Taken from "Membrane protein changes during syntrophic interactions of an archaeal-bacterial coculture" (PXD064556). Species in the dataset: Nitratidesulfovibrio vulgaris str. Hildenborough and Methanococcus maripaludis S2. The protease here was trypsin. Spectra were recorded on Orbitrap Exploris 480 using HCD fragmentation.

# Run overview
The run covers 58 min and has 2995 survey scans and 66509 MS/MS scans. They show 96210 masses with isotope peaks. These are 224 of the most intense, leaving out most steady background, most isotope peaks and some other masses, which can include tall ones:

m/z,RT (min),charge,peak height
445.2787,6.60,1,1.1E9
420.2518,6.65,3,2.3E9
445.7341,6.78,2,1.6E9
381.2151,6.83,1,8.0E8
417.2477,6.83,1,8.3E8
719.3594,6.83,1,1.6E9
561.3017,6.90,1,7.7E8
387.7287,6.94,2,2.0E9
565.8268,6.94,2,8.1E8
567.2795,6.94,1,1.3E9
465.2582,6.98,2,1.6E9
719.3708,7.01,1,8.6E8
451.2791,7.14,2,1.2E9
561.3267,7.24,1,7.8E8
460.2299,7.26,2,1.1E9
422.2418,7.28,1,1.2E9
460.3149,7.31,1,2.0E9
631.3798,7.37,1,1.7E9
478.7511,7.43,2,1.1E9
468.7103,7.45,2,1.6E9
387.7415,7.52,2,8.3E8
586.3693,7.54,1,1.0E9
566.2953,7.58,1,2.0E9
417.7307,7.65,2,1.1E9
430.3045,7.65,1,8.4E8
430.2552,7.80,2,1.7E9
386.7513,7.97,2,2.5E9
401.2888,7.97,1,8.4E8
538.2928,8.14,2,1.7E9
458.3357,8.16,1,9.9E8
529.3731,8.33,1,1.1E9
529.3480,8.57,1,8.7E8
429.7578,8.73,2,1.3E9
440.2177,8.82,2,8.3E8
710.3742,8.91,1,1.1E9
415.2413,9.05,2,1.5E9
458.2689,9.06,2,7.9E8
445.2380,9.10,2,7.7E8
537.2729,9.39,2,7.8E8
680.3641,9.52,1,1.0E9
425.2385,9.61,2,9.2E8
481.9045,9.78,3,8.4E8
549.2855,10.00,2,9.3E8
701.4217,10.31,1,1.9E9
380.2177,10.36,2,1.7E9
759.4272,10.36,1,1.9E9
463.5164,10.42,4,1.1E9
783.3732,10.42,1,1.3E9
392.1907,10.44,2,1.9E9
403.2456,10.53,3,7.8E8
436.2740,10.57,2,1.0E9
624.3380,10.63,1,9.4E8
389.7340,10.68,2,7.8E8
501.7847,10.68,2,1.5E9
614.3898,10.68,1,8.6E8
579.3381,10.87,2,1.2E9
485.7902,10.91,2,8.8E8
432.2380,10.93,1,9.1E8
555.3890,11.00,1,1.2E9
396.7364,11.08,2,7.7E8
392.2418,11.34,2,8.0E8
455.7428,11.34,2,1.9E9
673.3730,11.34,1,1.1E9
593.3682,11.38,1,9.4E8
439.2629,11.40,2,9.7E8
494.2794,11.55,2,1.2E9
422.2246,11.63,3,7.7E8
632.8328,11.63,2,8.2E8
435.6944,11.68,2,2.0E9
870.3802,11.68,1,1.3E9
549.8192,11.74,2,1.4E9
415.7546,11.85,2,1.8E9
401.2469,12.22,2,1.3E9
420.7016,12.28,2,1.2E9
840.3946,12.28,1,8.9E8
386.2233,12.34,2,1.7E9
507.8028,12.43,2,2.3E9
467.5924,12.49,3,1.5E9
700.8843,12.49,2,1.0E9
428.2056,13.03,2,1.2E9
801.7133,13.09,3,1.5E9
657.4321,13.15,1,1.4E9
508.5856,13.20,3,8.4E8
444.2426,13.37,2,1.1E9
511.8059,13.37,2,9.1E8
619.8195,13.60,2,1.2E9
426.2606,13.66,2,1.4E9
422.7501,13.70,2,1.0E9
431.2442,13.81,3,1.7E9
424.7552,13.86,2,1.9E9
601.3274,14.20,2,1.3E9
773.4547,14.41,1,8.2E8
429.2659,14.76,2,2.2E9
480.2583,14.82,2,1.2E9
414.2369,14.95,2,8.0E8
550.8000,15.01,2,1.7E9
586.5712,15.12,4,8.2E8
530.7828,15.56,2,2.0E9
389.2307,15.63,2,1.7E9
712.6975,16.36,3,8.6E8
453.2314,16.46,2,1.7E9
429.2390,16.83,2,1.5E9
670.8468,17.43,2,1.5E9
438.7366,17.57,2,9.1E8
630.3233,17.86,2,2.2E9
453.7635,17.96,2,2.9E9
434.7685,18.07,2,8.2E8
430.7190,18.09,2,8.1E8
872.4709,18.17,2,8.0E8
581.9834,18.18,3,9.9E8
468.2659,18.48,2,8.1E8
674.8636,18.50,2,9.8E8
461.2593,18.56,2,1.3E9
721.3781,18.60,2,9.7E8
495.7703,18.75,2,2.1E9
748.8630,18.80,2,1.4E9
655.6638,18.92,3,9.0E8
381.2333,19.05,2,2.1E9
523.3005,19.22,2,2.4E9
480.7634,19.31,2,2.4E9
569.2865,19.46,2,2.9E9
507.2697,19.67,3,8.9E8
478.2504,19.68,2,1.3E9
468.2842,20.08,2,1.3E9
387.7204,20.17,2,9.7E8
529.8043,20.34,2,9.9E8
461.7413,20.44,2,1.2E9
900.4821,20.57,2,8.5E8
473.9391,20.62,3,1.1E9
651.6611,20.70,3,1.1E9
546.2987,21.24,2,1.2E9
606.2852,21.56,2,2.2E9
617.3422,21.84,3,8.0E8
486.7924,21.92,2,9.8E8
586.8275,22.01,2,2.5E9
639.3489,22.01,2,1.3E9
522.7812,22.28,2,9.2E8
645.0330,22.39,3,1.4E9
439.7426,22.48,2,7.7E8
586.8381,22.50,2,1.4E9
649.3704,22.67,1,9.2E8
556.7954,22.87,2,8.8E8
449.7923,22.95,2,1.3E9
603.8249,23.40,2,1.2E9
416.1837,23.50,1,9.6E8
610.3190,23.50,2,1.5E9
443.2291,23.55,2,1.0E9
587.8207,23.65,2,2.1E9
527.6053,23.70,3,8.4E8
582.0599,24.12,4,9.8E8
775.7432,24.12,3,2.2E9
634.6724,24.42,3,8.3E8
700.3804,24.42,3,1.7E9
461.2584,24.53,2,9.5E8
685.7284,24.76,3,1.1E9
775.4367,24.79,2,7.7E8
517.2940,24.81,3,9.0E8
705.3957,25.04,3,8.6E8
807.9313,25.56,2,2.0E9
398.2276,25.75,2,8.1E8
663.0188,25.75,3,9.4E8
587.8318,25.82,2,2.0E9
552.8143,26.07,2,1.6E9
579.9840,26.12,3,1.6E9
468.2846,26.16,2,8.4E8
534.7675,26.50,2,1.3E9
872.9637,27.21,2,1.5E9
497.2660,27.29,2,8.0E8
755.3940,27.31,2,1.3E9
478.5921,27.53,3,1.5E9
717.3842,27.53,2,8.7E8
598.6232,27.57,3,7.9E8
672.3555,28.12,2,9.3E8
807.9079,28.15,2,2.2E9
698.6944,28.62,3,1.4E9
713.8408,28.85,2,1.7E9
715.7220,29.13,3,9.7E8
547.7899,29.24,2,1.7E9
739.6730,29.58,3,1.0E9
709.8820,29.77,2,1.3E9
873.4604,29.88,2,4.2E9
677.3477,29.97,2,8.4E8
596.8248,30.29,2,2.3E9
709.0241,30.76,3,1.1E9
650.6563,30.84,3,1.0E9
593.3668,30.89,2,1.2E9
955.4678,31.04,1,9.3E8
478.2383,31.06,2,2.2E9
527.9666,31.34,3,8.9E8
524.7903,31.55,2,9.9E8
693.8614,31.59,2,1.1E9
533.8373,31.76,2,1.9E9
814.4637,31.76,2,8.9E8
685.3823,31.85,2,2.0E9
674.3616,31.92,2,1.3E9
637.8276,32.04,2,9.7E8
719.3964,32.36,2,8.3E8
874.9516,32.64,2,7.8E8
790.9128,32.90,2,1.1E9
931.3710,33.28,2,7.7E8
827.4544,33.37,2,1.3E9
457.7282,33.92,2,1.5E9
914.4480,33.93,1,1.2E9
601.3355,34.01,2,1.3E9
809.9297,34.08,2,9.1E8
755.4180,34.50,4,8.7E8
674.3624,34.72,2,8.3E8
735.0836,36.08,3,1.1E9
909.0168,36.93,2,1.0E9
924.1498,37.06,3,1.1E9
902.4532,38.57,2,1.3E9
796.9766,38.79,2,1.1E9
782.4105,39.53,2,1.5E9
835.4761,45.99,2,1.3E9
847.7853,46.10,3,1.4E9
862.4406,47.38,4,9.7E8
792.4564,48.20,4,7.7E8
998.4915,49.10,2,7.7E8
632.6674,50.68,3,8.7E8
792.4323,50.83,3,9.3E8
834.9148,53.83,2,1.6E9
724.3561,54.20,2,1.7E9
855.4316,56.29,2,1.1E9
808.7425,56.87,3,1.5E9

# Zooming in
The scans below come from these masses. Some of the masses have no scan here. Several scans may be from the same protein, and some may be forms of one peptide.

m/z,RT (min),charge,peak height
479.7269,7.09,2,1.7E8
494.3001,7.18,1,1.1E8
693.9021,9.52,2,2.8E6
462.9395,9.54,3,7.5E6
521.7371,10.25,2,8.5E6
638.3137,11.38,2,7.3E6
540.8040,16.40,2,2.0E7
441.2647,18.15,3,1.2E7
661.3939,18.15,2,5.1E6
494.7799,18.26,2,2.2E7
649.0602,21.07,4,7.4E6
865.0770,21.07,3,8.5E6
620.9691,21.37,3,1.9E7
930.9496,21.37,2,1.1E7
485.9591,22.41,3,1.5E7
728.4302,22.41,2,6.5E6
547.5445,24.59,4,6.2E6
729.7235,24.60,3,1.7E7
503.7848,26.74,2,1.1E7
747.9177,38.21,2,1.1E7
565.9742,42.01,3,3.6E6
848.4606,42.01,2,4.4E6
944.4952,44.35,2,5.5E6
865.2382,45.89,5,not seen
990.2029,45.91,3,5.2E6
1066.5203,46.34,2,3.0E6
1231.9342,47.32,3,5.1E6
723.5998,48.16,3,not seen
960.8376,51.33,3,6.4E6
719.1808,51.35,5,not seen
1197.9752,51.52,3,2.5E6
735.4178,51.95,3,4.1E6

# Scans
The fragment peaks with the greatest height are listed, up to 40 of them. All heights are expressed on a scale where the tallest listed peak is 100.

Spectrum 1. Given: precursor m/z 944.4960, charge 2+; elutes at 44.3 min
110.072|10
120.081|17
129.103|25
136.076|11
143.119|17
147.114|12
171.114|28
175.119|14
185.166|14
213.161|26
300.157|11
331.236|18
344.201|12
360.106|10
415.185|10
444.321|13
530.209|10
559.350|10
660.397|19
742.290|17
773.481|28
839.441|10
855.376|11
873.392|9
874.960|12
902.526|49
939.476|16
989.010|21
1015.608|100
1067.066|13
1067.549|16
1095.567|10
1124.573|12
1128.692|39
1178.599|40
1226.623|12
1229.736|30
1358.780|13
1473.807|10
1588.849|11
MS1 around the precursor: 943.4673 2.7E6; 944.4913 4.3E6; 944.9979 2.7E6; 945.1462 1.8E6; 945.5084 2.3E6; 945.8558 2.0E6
Putative IDs:
#1 VAEDDETILELTDIAIK - 99%
Peak annotations: 147.114 is y1 | 331.236 is y3 | 444.321 is y4 | 559.350 is y5 | 660.397 is y6 | 773.481 is y7 | 902.526 is y8 | 1015.608 is y9 | 1128.692 is y10 | 1229.736 is y11 | 1358.780 is y12 | 1473.807 is y13 | 1588.849 is y14 | 171.114 is b2 | 300.157 is b3 | 415.185 is b4 | 530.209 is b5 | 873.392 is b8 | 129.103 is y1-18 | 742.290 is b7-18 | 855.376 is b8-18 | 143.119 is a2 | 360.106 is int EDD

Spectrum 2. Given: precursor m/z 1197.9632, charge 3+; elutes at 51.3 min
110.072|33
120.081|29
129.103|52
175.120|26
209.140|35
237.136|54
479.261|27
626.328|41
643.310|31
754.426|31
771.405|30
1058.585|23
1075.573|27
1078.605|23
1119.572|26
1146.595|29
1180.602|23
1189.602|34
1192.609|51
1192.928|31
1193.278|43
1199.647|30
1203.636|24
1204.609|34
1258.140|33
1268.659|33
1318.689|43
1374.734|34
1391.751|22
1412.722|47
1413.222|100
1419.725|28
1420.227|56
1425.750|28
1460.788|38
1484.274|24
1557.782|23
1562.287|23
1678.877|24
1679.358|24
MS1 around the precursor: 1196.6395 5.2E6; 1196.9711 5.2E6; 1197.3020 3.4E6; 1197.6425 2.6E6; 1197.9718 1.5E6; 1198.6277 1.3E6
Putative IDs:
#1 HVIEFKPLNPSESISNLENQIFNGLKGFYEK - 90%
Peak annotations: 643.310 is y5 | 771.405 is y6 | 1557.782 is y13 | 1419.725 is y25^2 | 237.136 is b2 | 479.261 is b4 | 626.328 is b5 | 754.426 is b6 | 1078.605 is b9 | 1391.751 is b12 | 1678.877 is b15 | 129.103 is y1-18 | 1425.750 is y12-18 | 209.140 is a2 | 110.072 is immonium H | 120.081 is immonium F | 1420.227 is y25^2 13C

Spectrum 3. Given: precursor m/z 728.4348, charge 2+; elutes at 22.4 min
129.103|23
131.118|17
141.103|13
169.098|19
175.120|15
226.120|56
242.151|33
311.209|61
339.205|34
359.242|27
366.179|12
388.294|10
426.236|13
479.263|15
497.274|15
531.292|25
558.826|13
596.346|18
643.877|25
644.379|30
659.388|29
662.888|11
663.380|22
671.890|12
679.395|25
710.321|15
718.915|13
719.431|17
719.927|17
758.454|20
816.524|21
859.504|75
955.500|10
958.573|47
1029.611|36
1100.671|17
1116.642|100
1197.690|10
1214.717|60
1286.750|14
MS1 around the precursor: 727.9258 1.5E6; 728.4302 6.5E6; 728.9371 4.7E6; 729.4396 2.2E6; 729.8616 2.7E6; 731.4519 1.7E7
Putative IDs:
#1 IQNGNLSEVILKK - 99%
Peak annotations: 388.294 is y3 | 816.524 is y7 | 1100.671 is y10 | 1214.717 is y11 | 671.890 is y12^2 | 242.151 is b2 | 129.103 is y1-18 | 1197.690 is y11-17 | 662.888 is y12-18^2 | 663.380 is y12-17^2 | 719.431 is prec-18^2 | 719.927 is prec-17^2

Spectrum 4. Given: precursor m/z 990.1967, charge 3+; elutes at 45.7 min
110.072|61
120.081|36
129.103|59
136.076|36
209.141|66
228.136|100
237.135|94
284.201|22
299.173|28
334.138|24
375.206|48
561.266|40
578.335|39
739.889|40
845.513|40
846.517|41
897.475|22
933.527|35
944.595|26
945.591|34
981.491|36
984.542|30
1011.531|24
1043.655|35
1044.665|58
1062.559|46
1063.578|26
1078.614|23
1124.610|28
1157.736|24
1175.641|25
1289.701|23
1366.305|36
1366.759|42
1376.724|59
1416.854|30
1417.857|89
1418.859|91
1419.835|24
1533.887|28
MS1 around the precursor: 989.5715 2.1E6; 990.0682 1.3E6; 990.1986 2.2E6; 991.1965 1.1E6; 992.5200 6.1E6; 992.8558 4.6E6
Putative IDs:
#1 HVIEFKPLNPSESISNLENQIFNGLK isolated at M+1 - 90%
Peak annotations: 578.335 is y5 | 933.527 is y8 | 1062.559 is y9 | 1289.701 is y11 | 1376.724 is y12 | 237.135 is b2 | 1078.614 is b9 | 1175.641 is b10 | 739.889 is b13^2 | 129.103 is y1-18 | 209.141 is a2 | 375.206 is int IFN | 110.072 is immonium H | 120.081 is immonium F

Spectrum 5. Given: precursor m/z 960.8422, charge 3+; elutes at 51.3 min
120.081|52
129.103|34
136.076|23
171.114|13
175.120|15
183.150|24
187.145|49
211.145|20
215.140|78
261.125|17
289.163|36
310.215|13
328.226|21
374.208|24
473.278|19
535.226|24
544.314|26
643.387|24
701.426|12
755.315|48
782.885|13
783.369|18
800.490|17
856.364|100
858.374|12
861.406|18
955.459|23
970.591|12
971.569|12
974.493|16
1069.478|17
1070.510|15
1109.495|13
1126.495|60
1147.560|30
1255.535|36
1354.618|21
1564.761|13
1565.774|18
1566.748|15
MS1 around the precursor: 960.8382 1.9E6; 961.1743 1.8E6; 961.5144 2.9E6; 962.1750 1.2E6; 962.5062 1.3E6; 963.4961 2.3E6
Putative IDs:
#1 TLLPYLVAVTASSPIVEGNVTGYMDNR - 99%
Peak annotations: 175.120 is y1 | 289.163 is y2 | 535.226 is y4 | 755.315 is y6 | 856.364 is y7 | 1069.478 is y9 | 1126.495 is y10 | 1255.535 is y11 | 1354.618 is y12 | 1564.761 is y14 | 782.885 is y14^2 | 215.140 is b2 | 328.226 is b3 | 701.426 is b6 | 800.490 is b7 | 970.591 is b9 | 861.406 is y16-17^2 | 310.215 is b3-18 | 187.145 is a2 | 171.114 is int VA | 183.150 is int LP-28 | 211.145 is int LP | 261.125 is int PY | 374.208 is int LPY | 473.278 is int PYLV | 544.314 is int PYLVA | 643.387 is int PYLVAV | 136.076 is immonium Y | 1565.774 is y14 13C

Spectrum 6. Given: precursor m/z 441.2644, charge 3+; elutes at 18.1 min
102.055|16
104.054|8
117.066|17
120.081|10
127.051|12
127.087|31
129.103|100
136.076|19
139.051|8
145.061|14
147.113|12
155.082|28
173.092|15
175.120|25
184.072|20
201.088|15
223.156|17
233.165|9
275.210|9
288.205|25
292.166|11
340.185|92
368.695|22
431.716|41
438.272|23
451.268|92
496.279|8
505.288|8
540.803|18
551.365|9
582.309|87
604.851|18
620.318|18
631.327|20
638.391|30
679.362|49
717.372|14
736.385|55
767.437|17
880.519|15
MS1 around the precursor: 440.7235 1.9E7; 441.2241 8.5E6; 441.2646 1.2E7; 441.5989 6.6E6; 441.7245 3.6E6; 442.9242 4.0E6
Putative IDs:
#1 LKAELESLYKK - 99%
Peak annotations: 147.113 is y1 | 275.210 is y2 | 438.272 is y3 | 551.365 is y4 | 638.391 is y5 | 767.437 is y6 | 880.519 is y7 | 505.288 is y8^2 | 540.803 is y9^2 | 604.851 is y10^2 | 129.103 is y1-18 | 496.279 is y8-18^2 | 102.055 is immonium E | 136.076 is immonium Y
Probable co-eluting peptide: GSGPMYLR (2+, m/z 440.72): 145.061 is b2 | 175.120 is y1 | 288.205 is y2 | 451.268 is y3 | 582.309 is y4 | 679.362 is y5 | 736.385 is y6

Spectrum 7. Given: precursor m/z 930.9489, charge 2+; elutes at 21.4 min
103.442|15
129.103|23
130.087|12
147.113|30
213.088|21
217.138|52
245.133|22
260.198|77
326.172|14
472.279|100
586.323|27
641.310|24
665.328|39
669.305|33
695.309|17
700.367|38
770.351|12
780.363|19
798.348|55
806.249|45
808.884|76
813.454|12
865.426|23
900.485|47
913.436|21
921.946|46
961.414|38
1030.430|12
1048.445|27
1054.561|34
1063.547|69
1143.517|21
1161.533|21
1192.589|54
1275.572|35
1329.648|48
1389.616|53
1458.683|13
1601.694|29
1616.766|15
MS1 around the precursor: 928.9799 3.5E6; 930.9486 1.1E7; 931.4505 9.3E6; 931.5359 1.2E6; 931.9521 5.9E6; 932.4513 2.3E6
Putative IDs:
#1 MIGTEHEYSINNPDLK - 99%
Peak annotations: 147.113 is y1 | 260.198 is y2 | 472.279 is y4 | 586.323 is y5 | 700.367 is y6 | 813.454 is y7 | 900.485 is y8 | 1063.547 is y9 | 1192.589 is y10 | 1329.648 is y11 | 665.328 is y11^2 | 1458.683 is y12 | 1616.766 is y14 | 808.884 is y14^2 | 865.426 is y15^2 | 245.133 is b2 | 669.305 is b6 | 798.348 is b7 | 961.414 is b8 | 1048.445 is b9 | 1161.533 is b10 | 1275.572 is b11 | 1389.616 is b12 | 695.309 is b12^2 | 1601.694 is b14 | 129.103 is y1-18 | 130.087 is y1-17 | 1030.430 is b9-18 | 1143.517 is b10-18 | 217.138 is a2 | 641.310 is a6 | 770.351 is a7 | 921.946 is prec-18^2 | 213.088 is int PD | 326.172 is int PDL

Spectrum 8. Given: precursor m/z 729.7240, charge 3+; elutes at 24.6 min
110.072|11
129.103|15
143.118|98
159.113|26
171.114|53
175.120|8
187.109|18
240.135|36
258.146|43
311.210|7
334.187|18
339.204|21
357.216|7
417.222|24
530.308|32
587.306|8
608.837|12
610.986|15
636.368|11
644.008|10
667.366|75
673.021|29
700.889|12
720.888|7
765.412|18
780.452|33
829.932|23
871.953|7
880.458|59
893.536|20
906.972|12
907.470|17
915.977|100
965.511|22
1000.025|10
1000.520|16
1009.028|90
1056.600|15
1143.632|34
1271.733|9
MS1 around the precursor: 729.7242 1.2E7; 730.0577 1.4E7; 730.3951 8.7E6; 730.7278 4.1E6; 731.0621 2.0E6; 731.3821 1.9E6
Putative IDs:
#1 AVSVATEEEKSYLIHIQNR - 99%
Peak annotations: 175.120 is y1 | 417.222 is y3 | 530.308 is y4 | 667.366 is y5 | 334.187 is y5^2 | 780.452 is y6 | 893.536 is y7 | 1056.600 is y8 | 1143.632 is y9 | 1271.733 is y10 | 636.368 is y10^2 | 700.889 is y11^2 | 765.412 is y12^2 | 829.932 is y13^2 | 880.458 is y14^2 | 915.977 is y15^2 | 965.511 is y16^2 | 644.008 is y16^3 | 1009.028 is y17^2 | 673.021 is y17^3 | 171.114 is b2 | 258.146 is b3 | 357.216 is b4 | 906.972 is y15-18^2 | 907.470 is y15-17^2 | 1000.025 is y17-18^2 | 1000.520 is y17-17^2 | 240.135 is b3-18 | 339.204 is b4-18 | 143.118 is a2 | 159.113 is int VS-28 | 187.109 is int VS | 110.072 is immonium H

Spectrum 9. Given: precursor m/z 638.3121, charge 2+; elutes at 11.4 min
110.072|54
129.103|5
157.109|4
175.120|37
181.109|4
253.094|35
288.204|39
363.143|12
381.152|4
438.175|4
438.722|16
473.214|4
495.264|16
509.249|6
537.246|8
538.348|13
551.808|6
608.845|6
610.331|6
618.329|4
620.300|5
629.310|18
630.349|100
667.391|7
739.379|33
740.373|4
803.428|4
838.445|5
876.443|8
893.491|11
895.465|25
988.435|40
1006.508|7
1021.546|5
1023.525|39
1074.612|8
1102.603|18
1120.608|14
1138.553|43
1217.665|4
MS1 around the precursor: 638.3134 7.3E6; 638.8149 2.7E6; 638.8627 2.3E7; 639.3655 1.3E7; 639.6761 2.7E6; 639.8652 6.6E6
Putative IDs:
#1 HDQGVTFTSQR - 99%
Peak annotations: 175.120 is y1 | 739.379 is y6 | 838.445 is y7 | 895.465 is y8 | 1023.525 is y9 | 1138.553 is y10 | 253.094 is b2 | 381.152 is b3 | 438.175 is b4 | 537.246 is b5 | 157.109 is y1-18 | 1006.508 is y9-17 | 363.143 is b3-18 | 509.249 is a5 | 629.310 is prec-18^2 | 110.072 is immonium H
Probable co-eluting peptide: RVQPEEHLLR (2+, m/z 638.86): 288.204 is y2 | 538.348 is y4 | 610.331 is b5 | 667.391 is y5 | 893.491 is y7 | 1021.546 is y8 | 1102.603 is b9 | 1120.608 is y9

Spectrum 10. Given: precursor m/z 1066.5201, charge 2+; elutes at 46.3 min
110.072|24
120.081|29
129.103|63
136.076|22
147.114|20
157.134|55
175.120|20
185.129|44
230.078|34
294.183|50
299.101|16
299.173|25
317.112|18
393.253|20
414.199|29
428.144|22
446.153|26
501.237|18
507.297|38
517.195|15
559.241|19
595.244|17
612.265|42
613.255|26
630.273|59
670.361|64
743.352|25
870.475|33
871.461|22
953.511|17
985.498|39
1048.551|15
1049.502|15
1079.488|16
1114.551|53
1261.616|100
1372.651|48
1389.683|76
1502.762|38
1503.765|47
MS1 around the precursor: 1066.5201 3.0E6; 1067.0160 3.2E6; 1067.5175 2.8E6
Putative IDs:
#1 AINDSEIQFEDSIYNVFK - 99%
Peak annotations: 147.114 is y1 | 294.183 is y2 | 393.253 is y3 | 507.297 is y4 | 670.361 is y5 | 870.475 is y7 | 985.498 is y8 | 1114.551 is y9 | 1261.616 is y10 | 1389.683 is y11 | 1502.762 is y12 | 185.129 is b2 | 299.173 is b3 | 414.199 is b4 | 501.237 is b5 | 630.273 is b6 | 743.352 is b7 | 129.103 is y1-18 | 1372.651 is y11-17 | 612.265 is b6-18 | 613.255 is b6-17 | 157.134 is a2 | 230.078 is int ND | 299.101 is int NDS-18 | 317.112 is int NDS | 446.153 is int NDSE | 120.081 is immonium F | 136.076 is immonium Y | 1503.765 is y12 13C

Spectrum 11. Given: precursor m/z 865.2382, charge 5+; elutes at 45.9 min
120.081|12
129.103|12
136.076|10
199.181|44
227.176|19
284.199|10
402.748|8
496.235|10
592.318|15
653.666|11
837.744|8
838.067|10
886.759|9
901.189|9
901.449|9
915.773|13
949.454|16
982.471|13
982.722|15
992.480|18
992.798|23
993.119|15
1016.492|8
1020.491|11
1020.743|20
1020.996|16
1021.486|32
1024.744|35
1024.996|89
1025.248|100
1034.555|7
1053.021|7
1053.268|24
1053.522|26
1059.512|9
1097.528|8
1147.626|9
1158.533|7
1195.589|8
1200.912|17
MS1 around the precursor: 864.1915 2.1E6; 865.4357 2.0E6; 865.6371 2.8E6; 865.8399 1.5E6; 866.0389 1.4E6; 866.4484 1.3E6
Putative IDs:
#1 LLGLGMHPTLNLSETSFWNHDEREVFDTYDRVFNLR - 90%
Peak annotations: 402.748 is y6^2 | 592.318 is y9^2 | 653.666 is y15^3 | 837.744 is y19^3 | 886.759 is y20^3 | 915.773 is y21^3 | 949.454 is y22^3 | 1021.486 is y24^3 | 1200.912 is y29^3 | 227.176 is b2 | 284.199 is b3 | 1147.626 is b11 | 1097.528 is y17-17^2 | 199.181 is a2 | 120.081 is immonium F | 136.076 is immonium Y

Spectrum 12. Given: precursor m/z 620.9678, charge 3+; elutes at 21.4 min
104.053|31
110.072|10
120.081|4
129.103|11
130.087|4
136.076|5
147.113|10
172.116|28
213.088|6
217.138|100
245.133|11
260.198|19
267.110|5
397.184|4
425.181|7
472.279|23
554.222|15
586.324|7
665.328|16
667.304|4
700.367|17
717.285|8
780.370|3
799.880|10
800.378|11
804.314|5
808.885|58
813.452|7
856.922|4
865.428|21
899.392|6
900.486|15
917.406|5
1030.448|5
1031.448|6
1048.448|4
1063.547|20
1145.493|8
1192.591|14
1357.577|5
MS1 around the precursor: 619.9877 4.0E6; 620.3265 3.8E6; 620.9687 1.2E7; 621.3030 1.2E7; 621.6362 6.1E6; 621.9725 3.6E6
Same neutral mass as scan 7, in a different charge state and at about the same time. The peaks in common include that scan's y6, y7, y8, y9, y10, y11^2, y14^2 and y15^2.
Putative IDs:
#1 MIGTEHEYSINNPDLK - 99%
Peak annotations: 147.113 is y1 | 260.198 is y2 | 472.279 is y4 | 586.324 is y5 | 700.367 is y6 | 813.452 is y7 | 900.486 is y8 | 1063.547 is y9 | 1192.591 is y10 | 665.328 is y11^2 | 780.370 is y13^2 | 808.885 is y14^2 | 865.428 is y15^2 | 245.133 is b2 | 1048.448 is b9 | 129.103 is y1-18 | 130.087 is y1-17 | 799.880 is y14-18^2 | 800.378 is y14-17^2 | 856.922 is y15-17^2 | 217.138 is a2 | 213.088 is int PD | 267.110 is int EH | 425.181 is int GTEH | 104.053 is immonium M | 110.072 is immonium H | 136.076 is immonium Y

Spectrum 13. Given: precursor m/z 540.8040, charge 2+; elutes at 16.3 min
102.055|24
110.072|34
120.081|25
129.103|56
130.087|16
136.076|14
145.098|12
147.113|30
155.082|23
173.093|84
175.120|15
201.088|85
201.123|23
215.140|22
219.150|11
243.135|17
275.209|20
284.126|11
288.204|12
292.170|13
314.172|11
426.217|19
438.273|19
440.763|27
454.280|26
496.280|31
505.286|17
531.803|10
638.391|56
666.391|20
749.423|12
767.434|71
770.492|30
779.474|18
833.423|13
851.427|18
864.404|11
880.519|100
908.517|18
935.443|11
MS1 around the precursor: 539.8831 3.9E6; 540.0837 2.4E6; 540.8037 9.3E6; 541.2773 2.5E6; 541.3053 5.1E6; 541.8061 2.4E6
Against scan 6, this peptide measures about 241.18 Da lighter. Shared peaks include that scan's y1, y2, y3, y5, y6, y7 and y8^2.
Putative IDs:
#1 AELESLYKK - 99%
Peak annotations: 147.113 is y1 | 275.209 is y2 | 438.273 is y3 | 638.391 is y5 | 767.434 is y6 | 880.519 is y7 | 440.763 is y7^2 | 505.286 is y8^2 | 201.088 is b2 | 314.172 is b3 | 129.103 is y1-18 | 130.087 is y1-17 | 749.423 is y6-18 | 496.280 is y8-18^2 | 173.093 is a2 | 531.803 is prec-18^2 | 201.123 is int SL | 215.140 is int EL-28 | 243.135 is int EL | 292.170 is int YK | 102.055 is immonium E | 136.076 is immonium Y

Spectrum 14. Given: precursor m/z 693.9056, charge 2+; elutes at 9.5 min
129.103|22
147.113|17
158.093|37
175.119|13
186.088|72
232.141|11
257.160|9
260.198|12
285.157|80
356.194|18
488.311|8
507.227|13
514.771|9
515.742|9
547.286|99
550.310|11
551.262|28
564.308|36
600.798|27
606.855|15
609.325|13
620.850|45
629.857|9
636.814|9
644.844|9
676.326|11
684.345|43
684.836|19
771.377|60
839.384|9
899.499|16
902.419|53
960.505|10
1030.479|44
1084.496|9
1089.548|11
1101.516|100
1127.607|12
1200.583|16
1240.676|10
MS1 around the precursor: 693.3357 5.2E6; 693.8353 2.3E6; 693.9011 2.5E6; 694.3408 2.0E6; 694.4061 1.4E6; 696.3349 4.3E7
Putative IDs:
#1 KREELKDEVIK - 99%
Peak annotations: 147.113 is y1 | 260.198 is y2 | 488.311 is y4 | 629.857 is y10^2 | 899.499 is b7 | 514.771 is b8^2 | 1127.607 is b9 | 564.308 is b9^2 | 620.850 is b10^2 | 129.103 is y1-18
Probable co-eluting peptide: NAVAQMSHPTSSR (2+, m/z 693.34): 175.119 is y1 | 186.088 is b2 | 285.157 is b3 | 356.194 is b4 | 547.286 is y5 | 684.345 is y6 | 771.377 is y7 | 839.384 is b8 | 902.419 is y8 | 1030.479 is y9 | 1101.516 is y10 | 1200.583 is y11

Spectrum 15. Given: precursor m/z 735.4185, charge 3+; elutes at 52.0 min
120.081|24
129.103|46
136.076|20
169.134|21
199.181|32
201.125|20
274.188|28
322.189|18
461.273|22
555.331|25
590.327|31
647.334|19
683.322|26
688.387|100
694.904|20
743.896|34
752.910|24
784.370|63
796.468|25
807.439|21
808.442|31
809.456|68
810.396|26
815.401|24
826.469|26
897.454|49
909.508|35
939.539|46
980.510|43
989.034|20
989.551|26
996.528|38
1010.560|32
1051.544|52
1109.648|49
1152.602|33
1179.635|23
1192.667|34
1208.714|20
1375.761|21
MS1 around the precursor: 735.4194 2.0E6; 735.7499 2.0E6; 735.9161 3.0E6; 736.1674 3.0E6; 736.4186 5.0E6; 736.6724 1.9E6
Putative IDs:
#1 RLNQNLSLLGVVLTMYDVR - 99%
Peak annotations: 274.188 is y2 | 683.322 is y5 | 784.370 is y6 | 897.454 is y7 | 996.528 is y8 | 1152.602 is y10 | 826.469 is b7 | 939.539 is b8 | 1109.648 is b10 | 555.331 is b10^2 | 1208.714 is b11 | 808.442 is b7-18 | 461.273 is b8-18^2 | 136.076 is immonium Y

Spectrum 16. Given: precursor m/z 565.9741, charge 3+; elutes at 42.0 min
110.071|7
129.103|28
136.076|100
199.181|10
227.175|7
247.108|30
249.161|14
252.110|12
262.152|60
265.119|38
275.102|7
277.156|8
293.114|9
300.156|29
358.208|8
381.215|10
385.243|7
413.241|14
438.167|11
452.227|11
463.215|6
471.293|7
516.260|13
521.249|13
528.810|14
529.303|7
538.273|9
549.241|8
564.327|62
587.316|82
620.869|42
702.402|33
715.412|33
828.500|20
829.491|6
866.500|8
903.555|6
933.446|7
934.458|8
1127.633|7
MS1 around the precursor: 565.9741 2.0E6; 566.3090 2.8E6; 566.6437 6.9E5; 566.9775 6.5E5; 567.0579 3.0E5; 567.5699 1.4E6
Putative IDs:
#1 EYYLADLLKPLDSR - 99%
Peak annotations: 262.152 is y2 | 587.316 is y5 | 715.412 is y6 | 358.208 is y6^2 | 828.500 is y7 | 471.293 is y8^2 | 528.810 is y9^2 | 564.327 is y10^2 | 620.869 is y11^2 | 702.402 is y12^2 | 293.114 is b2 | 275.102 is b2-18 | 438.167 is b3-18 | 265.119 is a2 | 199.181 is int LL-28 | 227.175 is int LL | 249.161 is int YL-28 | 277.156 is int YL | 300.156 is int LAD | 413.241 is int LADL | 136.076 is immonium Y

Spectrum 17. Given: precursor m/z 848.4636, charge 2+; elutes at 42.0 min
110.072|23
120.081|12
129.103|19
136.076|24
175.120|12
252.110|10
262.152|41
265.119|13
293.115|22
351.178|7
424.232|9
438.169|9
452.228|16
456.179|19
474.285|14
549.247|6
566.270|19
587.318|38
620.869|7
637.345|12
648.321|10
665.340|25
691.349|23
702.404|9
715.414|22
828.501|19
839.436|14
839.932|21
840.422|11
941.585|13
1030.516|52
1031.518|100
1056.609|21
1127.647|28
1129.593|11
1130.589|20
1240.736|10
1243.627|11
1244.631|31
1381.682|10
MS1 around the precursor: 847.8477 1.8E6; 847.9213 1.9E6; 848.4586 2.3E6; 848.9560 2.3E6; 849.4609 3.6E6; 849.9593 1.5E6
The same neutral mass as scan 16, at another charge and at about the same time. The peaks in common include that scan's b2, y2, y5, y6, y7, y11^2 and y12^2.
Putative IDs:
#1 EYYLADLLKPLDSR - 90%
Peak annotations: 175.120 is y1 | 262.152 is y2 | 587.318 is y5 | 715.414 is y6 | 828.501 is y7 | 941.585 is y8 | 1056.609 is y9 | 1127.647 is y10 | 1240.736 is y11 | 620.869 is y11^2 | 702.404 is y12^2 | 293.115 is b2 | 456.179 is b3 | 438.169 is b3-18 | 265.119 is a2 | 136.076 is immonium Y

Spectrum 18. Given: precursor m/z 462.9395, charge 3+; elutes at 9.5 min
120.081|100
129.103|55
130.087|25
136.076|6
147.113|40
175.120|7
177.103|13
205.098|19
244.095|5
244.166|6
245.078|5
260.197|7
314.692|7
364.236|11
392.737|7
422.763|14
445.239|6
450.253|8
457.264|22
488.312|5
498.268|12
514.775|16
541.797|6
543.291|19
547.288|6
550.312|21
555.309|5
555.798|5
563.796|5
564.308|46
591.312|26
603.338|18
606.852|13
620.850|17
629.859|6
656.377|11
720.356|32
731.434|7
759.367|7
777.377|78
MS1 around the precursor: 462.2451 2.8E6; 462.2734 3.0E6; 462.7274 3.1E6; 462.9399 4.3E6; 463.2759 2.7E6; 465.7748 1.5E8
The same neutral mass as scan 14, in a different charge state and at about the same time. The peaks in common include scan 14's b8^2, b9^2, b10^2, y1, y2, y4 and y10^2.
Putative IDs:
#1 KREELKDEVIK - 99%
Peak annotations: 147.113 is y1 | 260.197 is y2 | 488.312 is y4 | 603.338 is y5 | 731.434 is y6 | 422.763 is y7^2 | 629.859 is y10^2 | 543.291 is b4 | 656.377 is b5 | 392.737 is b6^2 | 450.253 is b7^2 | 514.775 is b8^2 | 564.308 is b9^2 | 620.850 is b10^2 | 129.103 is y1-18 | 130.087 is y1-17 | 555.309 is b9-18^2 | 555.798 is b9-17^2 | 457.264 is prec-17^3

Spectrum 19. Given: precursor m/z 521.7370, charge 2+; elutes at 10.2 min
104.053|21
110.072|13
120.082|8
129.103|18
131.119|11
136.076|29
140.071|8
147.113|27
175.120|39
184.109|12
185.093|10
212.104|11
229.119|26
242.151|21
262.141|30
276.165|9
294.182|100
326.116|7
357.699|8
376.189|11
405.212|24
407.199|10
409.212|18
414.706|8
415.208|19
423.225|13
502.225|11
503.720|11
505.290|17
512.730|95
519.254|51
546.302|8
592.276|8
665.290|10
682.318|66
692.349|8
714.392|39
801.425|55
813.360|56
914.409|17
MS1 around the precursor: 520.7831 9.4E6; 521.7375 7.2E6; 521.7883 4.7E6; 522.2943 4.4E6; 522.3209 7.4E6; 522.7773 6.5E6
Putative IDs:
#1 QTMYNTER - 99%
Peak annotations: 175.120 is y1 | 405.212 is y3 | 519.254 is y4 | 682.318 is y5 | 813.360 is y6 | 914.409 is y7 | 502.225 is y4-17 | 665.290 is y5-17 | 212.104 is b2-18 | 512.730 is prec-18^2 | 104.053 is immonium M | 136.076 is immonium Y

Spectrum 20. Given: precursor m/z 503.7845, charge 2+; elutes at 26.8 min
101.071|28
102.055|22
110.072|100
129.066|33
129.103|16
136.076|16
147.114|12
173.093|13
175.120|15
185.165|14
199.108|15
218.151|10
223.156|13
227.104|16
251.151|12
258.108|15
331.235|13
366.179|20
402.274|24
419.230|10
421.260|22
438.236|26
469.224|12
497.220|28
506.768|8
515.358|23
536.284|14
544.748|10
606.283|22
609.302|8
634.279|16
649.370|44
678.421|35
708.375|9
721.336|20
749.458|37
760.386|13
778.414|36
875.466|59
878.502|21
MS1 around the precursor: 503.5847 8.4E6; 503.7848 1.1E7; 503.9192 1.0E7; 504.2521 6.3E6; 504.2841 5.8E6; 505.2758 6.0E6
Putative IDs:
#1 GAEAYLALAK - 99%
Peak annotations: 147.114 is y1 | 218.151 is y2 | 331.235 is y3 | 402.274 is y4 | 515.358 is y5 | 678.421 is y6 | 749.458 is y7 | 878.502 is y8 | 129.066 is b2 | 258.108 is b3 | 129.103 is y1-18 | 101.071 is a2 | 419.230 is int AYLA | 102.055 is immonium E | 136.076 is immonium Y
Probable co-eluting peptide: HLDMHPELDFVR (3+, m/z 503.58): 175.120 is y1 | 251.151 is b2 | 366.179 is b3 | 421.260 is y3 | 497.220 is b4 | 536.284 is y4 | 634.279 is b5 | 649.370 is y5 | 778.414 is y6 | 875.466 is y7

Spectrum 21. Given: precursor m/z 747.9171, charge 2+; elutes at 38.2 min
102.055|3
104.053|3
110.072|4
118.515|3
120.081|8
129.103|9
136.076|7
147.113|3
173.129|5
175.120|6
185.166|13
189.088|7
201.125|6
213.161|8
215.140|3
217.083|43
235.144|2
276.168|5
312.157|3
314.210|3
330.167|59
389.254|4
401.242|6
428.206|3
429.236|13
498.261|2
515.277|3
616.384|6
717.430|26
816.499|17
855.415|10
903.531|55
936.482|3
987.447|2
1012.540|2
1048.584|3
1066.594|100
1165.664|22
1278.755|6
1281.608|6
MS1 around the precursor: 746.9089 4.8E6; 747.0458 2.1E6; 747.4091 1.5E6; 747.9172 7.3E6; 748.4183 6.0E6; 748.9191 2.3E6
Putative IDs:
#1 SELVYSVTNILTR - 99%
Peak annotations: 175.120 is y1 | 276.168 is y2 | 389.254 is y3 | 616.384 is y5 | 717.430 is y6 | 816.499 is y7 | 903.531 is y8 | 1066.594 is y9 | 1165.664 is y10 | 1278.755 is y11 | 217.083 is b2 | 330.167 is b3 | 429.236 is b4 | 1048.584 is y9-18 | 312.157 is b3-18 | 189.088 is a2 | 401.242 is a4 | 173.129 is int VT-28 | 185.166 is int LV-28 | 201.125 is int VT | 213.161 is int LV | 215.140 is int LT | 102.055 is immonium E | 136.076 is immonium Y

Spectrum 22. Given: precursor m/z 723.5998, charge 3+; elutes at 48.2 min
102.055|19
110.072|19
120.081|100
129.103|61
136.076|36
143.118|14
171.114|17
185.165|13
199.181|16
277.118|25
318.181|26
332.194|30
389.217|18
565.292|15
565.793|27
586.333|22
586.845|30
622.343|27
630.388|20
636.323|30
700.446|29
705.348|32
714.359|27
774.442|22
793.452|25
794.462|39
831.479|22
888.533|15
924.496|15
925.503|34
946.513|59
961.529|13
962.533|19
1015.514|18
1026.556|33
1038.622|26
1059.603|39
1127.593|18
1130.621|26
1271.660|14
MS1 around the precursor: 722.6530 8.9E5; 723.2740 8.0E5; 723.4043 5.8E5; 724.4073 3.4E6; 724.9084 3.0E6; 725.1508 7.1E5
Putative IDs: none found

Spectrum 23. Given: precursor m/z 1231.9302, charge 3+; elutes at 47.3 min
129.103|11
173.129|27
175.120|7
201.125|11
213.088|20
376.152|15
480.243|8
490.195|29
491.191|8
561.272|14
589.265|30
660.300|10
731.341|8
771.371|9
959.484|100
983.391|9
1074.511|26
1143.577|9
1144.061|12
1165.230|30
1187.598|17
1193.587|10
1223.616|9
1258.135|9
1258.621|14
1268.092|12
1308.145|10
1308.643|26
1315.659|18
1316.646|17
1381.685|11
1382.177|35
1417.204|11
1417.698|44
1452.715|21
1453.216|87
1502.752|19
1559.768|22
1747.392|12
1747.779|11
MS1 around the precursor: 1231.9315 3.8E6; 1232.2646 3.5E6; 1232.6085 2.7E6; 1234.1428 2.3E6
Putative IDs: no confident match

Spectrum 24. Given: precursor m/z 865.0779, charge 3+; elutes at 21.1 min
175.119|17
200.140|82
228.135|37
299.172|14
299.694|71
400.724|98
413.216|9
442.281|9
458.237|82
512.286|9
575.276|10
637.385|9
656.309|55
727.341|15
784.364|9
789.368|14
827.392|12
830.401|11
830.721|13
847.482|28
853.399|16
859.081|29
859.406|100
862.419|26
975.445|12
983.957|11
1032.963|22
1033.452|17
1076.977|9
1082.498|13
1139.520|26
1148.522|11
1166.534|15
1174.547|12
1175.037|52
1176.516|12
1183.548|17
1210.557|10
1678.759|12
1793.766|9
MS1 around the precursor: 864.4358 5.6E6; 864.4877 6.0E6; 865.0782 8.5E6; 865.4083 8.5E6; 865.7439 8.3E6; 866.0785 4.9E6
Putative IDs:
#1 NIANVDQDRNPYYDDSDRIGPR - 99%
Peak annotations: 175.119 is y1 | 442.281 is y4 | 299.694 is y5^2 | 400.724 is y7^2 | 458.237 is y8^2 | 727.341 is y12^2 | 784.364 is y13^2 | 862.419 is y14^2 | 983.957 is y16^2 | 1183.548 is y20^2 | 789.368 is y20^3 | 228.135 is b2 | 299.172 is b3 | 413.216 is b4 | 512.286 is b5 | 1678.759 is b14 | 1793.766 is b15 | 975.445 is y16-17^2 | 1032.963 is y17-17^2 | 1082.498 is y18-17^2 | 1139.520 is y19-17^2 | 1174.547 is y20-18^2 | 1175.037 is y20-17^2 | 200.140 is a2 | 859.406 is prec-17^3

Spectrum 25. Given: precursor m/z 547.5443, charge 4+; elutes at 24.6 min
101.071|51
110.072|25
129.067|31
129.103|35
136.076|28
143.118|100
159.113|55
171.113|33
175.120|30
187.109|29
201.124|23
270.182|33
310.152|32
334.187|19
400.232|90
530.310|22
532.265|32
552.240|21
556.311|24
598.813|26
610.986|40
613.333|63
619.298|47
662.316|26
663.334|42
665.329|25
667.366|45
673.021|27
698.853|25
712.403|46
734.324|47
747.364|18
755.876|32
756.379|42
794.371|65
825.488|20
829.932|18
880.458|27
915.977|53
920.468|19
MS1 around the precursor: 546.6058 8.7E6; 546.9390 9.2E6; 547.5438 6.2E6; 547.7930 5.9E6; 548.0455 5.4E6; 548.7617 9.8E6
The same neutral mass as scan 8, at another charge and at about the same time. Shared peaks include that scan's y1, y4, y5, y5^2, y13^2, y14^2, y15^2 and y17^3.
Putative IDs:
#1 AVSVATEEEKSYLIHIQNR - 90%
Peak annotations: 175.120 is y1 | 530.310 is y4 | 667.366 is y5 | 334.187 is y5^2 | 829.932 is y13^2 | 880.458 is y14^2 | 915.977 is y15^2 | 610.986 is y15^3 | 673.021 is y17^3 | 171.113 is b2 | 143.118 is a2 | 101.071 is immonium Q | 110.072 is immonium H | 136.076 is immonium Y
Probable co-eluting peptide: GVLLVGPPGTGK (2+, m/z 547.84): 270.182 is b3 | 556.311 is y6 | 613.333 is y7 | 712.403 is y8 | 825.488 is y9

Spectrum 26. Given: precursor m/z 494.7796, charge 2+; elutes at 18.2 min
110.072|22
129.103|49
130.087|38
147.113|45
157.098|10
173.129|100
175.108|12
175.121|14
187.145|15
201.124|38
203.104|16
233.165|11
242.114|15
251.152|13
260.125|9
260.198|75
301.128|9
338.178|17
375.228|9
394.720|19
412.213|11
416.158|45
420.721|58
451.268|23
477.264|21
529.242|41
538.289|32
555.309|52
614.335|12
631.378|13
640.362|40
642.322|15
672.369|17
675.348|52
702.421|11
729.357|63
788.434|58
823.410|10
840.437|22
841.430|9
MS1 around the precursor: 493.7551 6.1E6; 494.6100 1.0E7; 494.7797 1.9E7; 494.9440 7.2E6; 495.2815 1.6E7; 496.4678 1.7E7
Putative IDs:
#1 SIIHYDIK - 99%
Peak annotations: 147.113 is y1 | 260.198 is y2 | 375.228 is y3 | 538.289 is y4 | 675.348 is y5 | 338.178 is y5^2 | 788.434 is y6 | 394.720 is y6^2 | 201.124 is b2 | 451.268 is b4 | 614.335 is b5 | 729.357 is b6 | 129.103 is y1-18 | 130.087 is y1-17 | 173.129 is a2 | 251.152 is int IH | 301.128 is int HY | 416.158 is int HYD | 529.242 is int IHYD | 110.072 is immonium H

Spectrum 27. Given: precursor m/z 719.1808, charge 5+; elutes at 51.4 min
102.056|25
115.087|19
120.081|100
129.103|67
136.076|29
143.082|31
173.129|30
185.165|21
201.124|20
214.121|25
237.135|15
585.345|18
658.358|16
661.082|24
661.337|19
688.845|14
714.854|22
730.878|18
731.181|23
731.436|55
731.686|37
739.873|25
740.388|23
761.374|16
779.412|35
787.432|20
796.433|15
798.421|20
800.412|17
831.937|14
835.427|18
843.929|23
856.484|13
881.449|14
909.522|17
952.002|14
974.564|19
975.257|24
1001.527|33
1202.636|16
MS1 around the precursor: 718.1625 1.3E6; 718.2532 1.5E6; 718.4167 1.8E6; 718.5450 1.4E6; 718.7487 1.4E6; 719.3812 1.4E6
Putative IDs:
#1 HVIEFKPLNPSESISNLENQIFNGLKGFYEK - 60%
#2 something unlisted - 40%
Peak annotations: 1202.636 is y10 | 658.358 is y11^2 | 779.412 is y13^2 | 843.929 is y14^2 | 237.135 is b2 | 739.873 is b13^2 | 796.433 is b14^2 | 129.103 is y1-18 | 835.427 is y14-17^2 | 730.878 is b13-18^2 | 787.432 is b14-18^2 | 102.056 is immonium E | 120.081 is immonium F | 136.076 is immonium Y

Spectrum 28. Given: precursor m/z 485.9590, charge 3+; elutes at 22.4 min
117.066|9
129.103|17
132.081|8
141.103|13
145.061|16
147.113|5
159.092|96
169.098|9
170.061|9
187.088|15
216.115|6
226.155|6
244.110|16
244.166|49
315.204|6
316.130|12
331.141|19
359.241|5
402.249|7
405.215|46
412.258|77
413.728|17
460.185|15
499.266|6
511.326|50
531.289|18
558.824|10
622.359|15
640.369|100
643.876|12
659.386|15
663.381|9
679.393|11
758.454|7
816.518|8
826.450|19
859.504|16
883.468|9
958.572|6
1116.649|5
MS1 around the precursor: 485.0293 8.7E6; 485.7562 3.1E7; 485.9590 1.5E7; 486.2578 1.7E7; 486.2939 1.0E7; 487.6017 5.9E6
Putative IDs:
#1 IQNGNLSEVILKK - 60%
#2 something unlisted - 40%
Peak annotations: 147.113 is y1 | 816.518 is y7 | 129.103 is y1-18 | 663.381 is y12-17^2
Probable co-eluting peptide: SGWEVPAPK (2+, m/z 485.76): 145.061 is b2 | 244.166 is y2 | 315.204 is y3 | 331.141 is b3 | 412.258 is y4 | 460.185 is b4 | 511.326 is y5 | 640.369 is y6 | 826.450 is y7 | 883.468 is y8

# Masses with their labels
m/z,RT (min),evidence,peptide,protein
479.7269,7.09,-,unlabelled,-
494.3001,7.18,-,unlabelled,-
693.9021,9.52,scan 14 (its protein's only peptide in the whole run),KREELKDEVIK,Uncharacterized protein (A0A2L1CD36) (rests on one peptide)
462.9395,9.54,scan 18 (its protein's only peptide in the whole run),KREELKDEVIK,Uncharacterized protein (A0A2L1CD36) (rests on one peptide)
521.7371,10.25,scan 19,QTMYNTER,"Organic solvent tolerance protein, putative (Q72DH5)"
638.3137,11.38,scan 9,HDQGVTFTSQR,"Organic solvent tolerance protein, putative (Q72DH5)"
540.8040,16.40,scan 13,AELESLYKK,Gamma-glutamyl:cysteine ligase YbdK (ATP-grasp superfamily) (Q6M035)
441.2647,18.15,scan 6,LKAELESLYKK,Gamma-glutamyl:cysteine ligase YbdK (ATP-grasp superfamily) (Q6M035)
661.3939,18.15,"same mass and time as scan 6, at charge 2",LKAELESLYKK,Gamma-glutamyl:cysteine ligase YbdK (ATP-grasp superfamily) (Q6M035)
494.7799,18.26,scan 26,SIIHYDIK,ParA family protein (Q725R6)
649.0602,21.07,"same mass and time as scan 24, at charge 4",NIANVDQDRNPYYDDSDRIGPR,"Organic solvent tolerance protein, putative (Q72DH5)"
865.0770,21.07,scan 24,NIANVDQDRNPYYDDSDRIGPR,"Organic solvent tolerance protein, putative (Q72DH5)"
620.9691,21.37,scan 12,MIGTEHEYSINNPDLK,Gamma-glutamyl:cysteine ligase YbdK (ATP-grasp superfamily) (Q6M035)
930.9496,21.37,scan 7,MIGTEHEYSINNPDLK,Gamma-glutamyl:cysteine ligase YbdK (ATP-grasp superfamily) (Q6M035)
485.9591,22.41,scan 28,IQNGNLSEVILKK (uncertain),"Gamma-glutamyl:cysteine ligase YbdK (ATP-grasp superfamily) (Q6M035), if the peptide is right"
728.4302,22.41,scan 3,IQNGNLSEVILKK,Gamma-glutamyl:cysteine ligase YbdK (ATP-grasp superfamily) (Q6M035)
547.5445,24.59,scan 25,AVSVATEEEKSYLIHIQNR,Gamma-glutamyl:cysteine ligase YbdK (ATP-grasp superfamily) (Q6M035)
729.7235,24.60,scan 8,AVSVATEEEKSYLIHIQNR,Gamma-glutamyl:cysteine ligase YbdK (ATP-grasp superfamily) (Q6M035)
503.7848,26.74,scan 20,GAEAYLALAK,ParA family protein (Q725R6)
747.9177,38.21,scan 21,SELVYSVTNILTR,"Organic solvent tolerance protein, putative (Q72DH5)"
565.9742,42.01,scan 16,EYYLADLLKPLDSR,ParA family protein (Q725R6)
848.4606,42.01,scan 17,EYYLADLLKPLDSR,ParA family protein (Q725R6)
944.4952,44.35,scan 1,VAEDDETILELTDIAIK,Gamma-glutamyl:cysteine ligase YbdK (ATP-grasp superfamily) (Q6M035)
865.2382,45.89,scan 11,LLGLGMHPTLNLSETSFWNHDEREVFDTYDRVFNLR,Gamma-glutamyl:cysteine ligase YbdK (ATP-grasp superfamily) (Q6M035)
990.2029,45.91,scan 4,HVIEFKPLNPSESISNLENQIFNGLK isolated at M+1,Gamma-glutamyl:cysteine ligase YbdK (ATP-grasp superfamily) (Q6M035)
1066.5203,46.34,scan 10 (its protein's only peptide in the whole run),AINDSEIQFEDSIYNVFK,pheA (rests on one peptide)
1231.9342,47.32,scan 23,unlabelled,-
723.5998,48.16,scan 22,unlabelled,-
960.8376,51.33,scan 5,TLLPYLVAVTASSPIVEGNVTGYMDNR,Gamma-glutamyl:cysteine ligase YbdK (ATP-grasp superfamily) (Q6M035)
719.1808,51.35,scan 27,HVIEFKPLNPSESISNLENQIFNGLKGFYEK (uncertain),"Gamma-glutamyl:cysteine ligase YbdK (ATP-grasp superfamily) (Q6M035), if the peptide is right"
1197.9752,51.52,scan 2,HVIEFKPLNPSESISNLENQIFNGLKGFYEK,Gamma-glutamyl:cysteine ligase YbdK (ATP-grasp superfamily) (Q6M035)
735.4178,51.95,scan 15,RLNQNLSLLGVVLTMYDVR,ParA family protein (Q725R6)

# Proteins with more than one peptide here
- Scans 1, 2, 3, 4, 5, 6, 7, 8, 11, 12, 13 and 25: 10 peptides of Gamma-glutamyl:cysteine ligase YbdK (ATP-grasp superfamily) (MMP0437, Q6M035, Methanococcus maripaludis). These scans cover residues 1-16, 50-80, 87-122, 153-179, 278-294 and 300-342 of its 367 residues. Scans 27 and 28 may belong here too.
- Scans 9, 19, 21 and 24: 4 peptides of Organic solvent tolerance protein, putative (DVU_0954, Q72DH5, Nitratidesulfovibrio vulgaris). These scans cover residues 464-471, 537-571 and 659-669 of its 764 residues.
- Scans 15, 16, 17, 20 and 26: 4 peptides of ParA family protein (DVU_3358, Q725R6, Nitratidesulfovibrio vulgaris). These scans cover residues 119-132, 185-203, 242-249 and 252-261 of its 276 residues.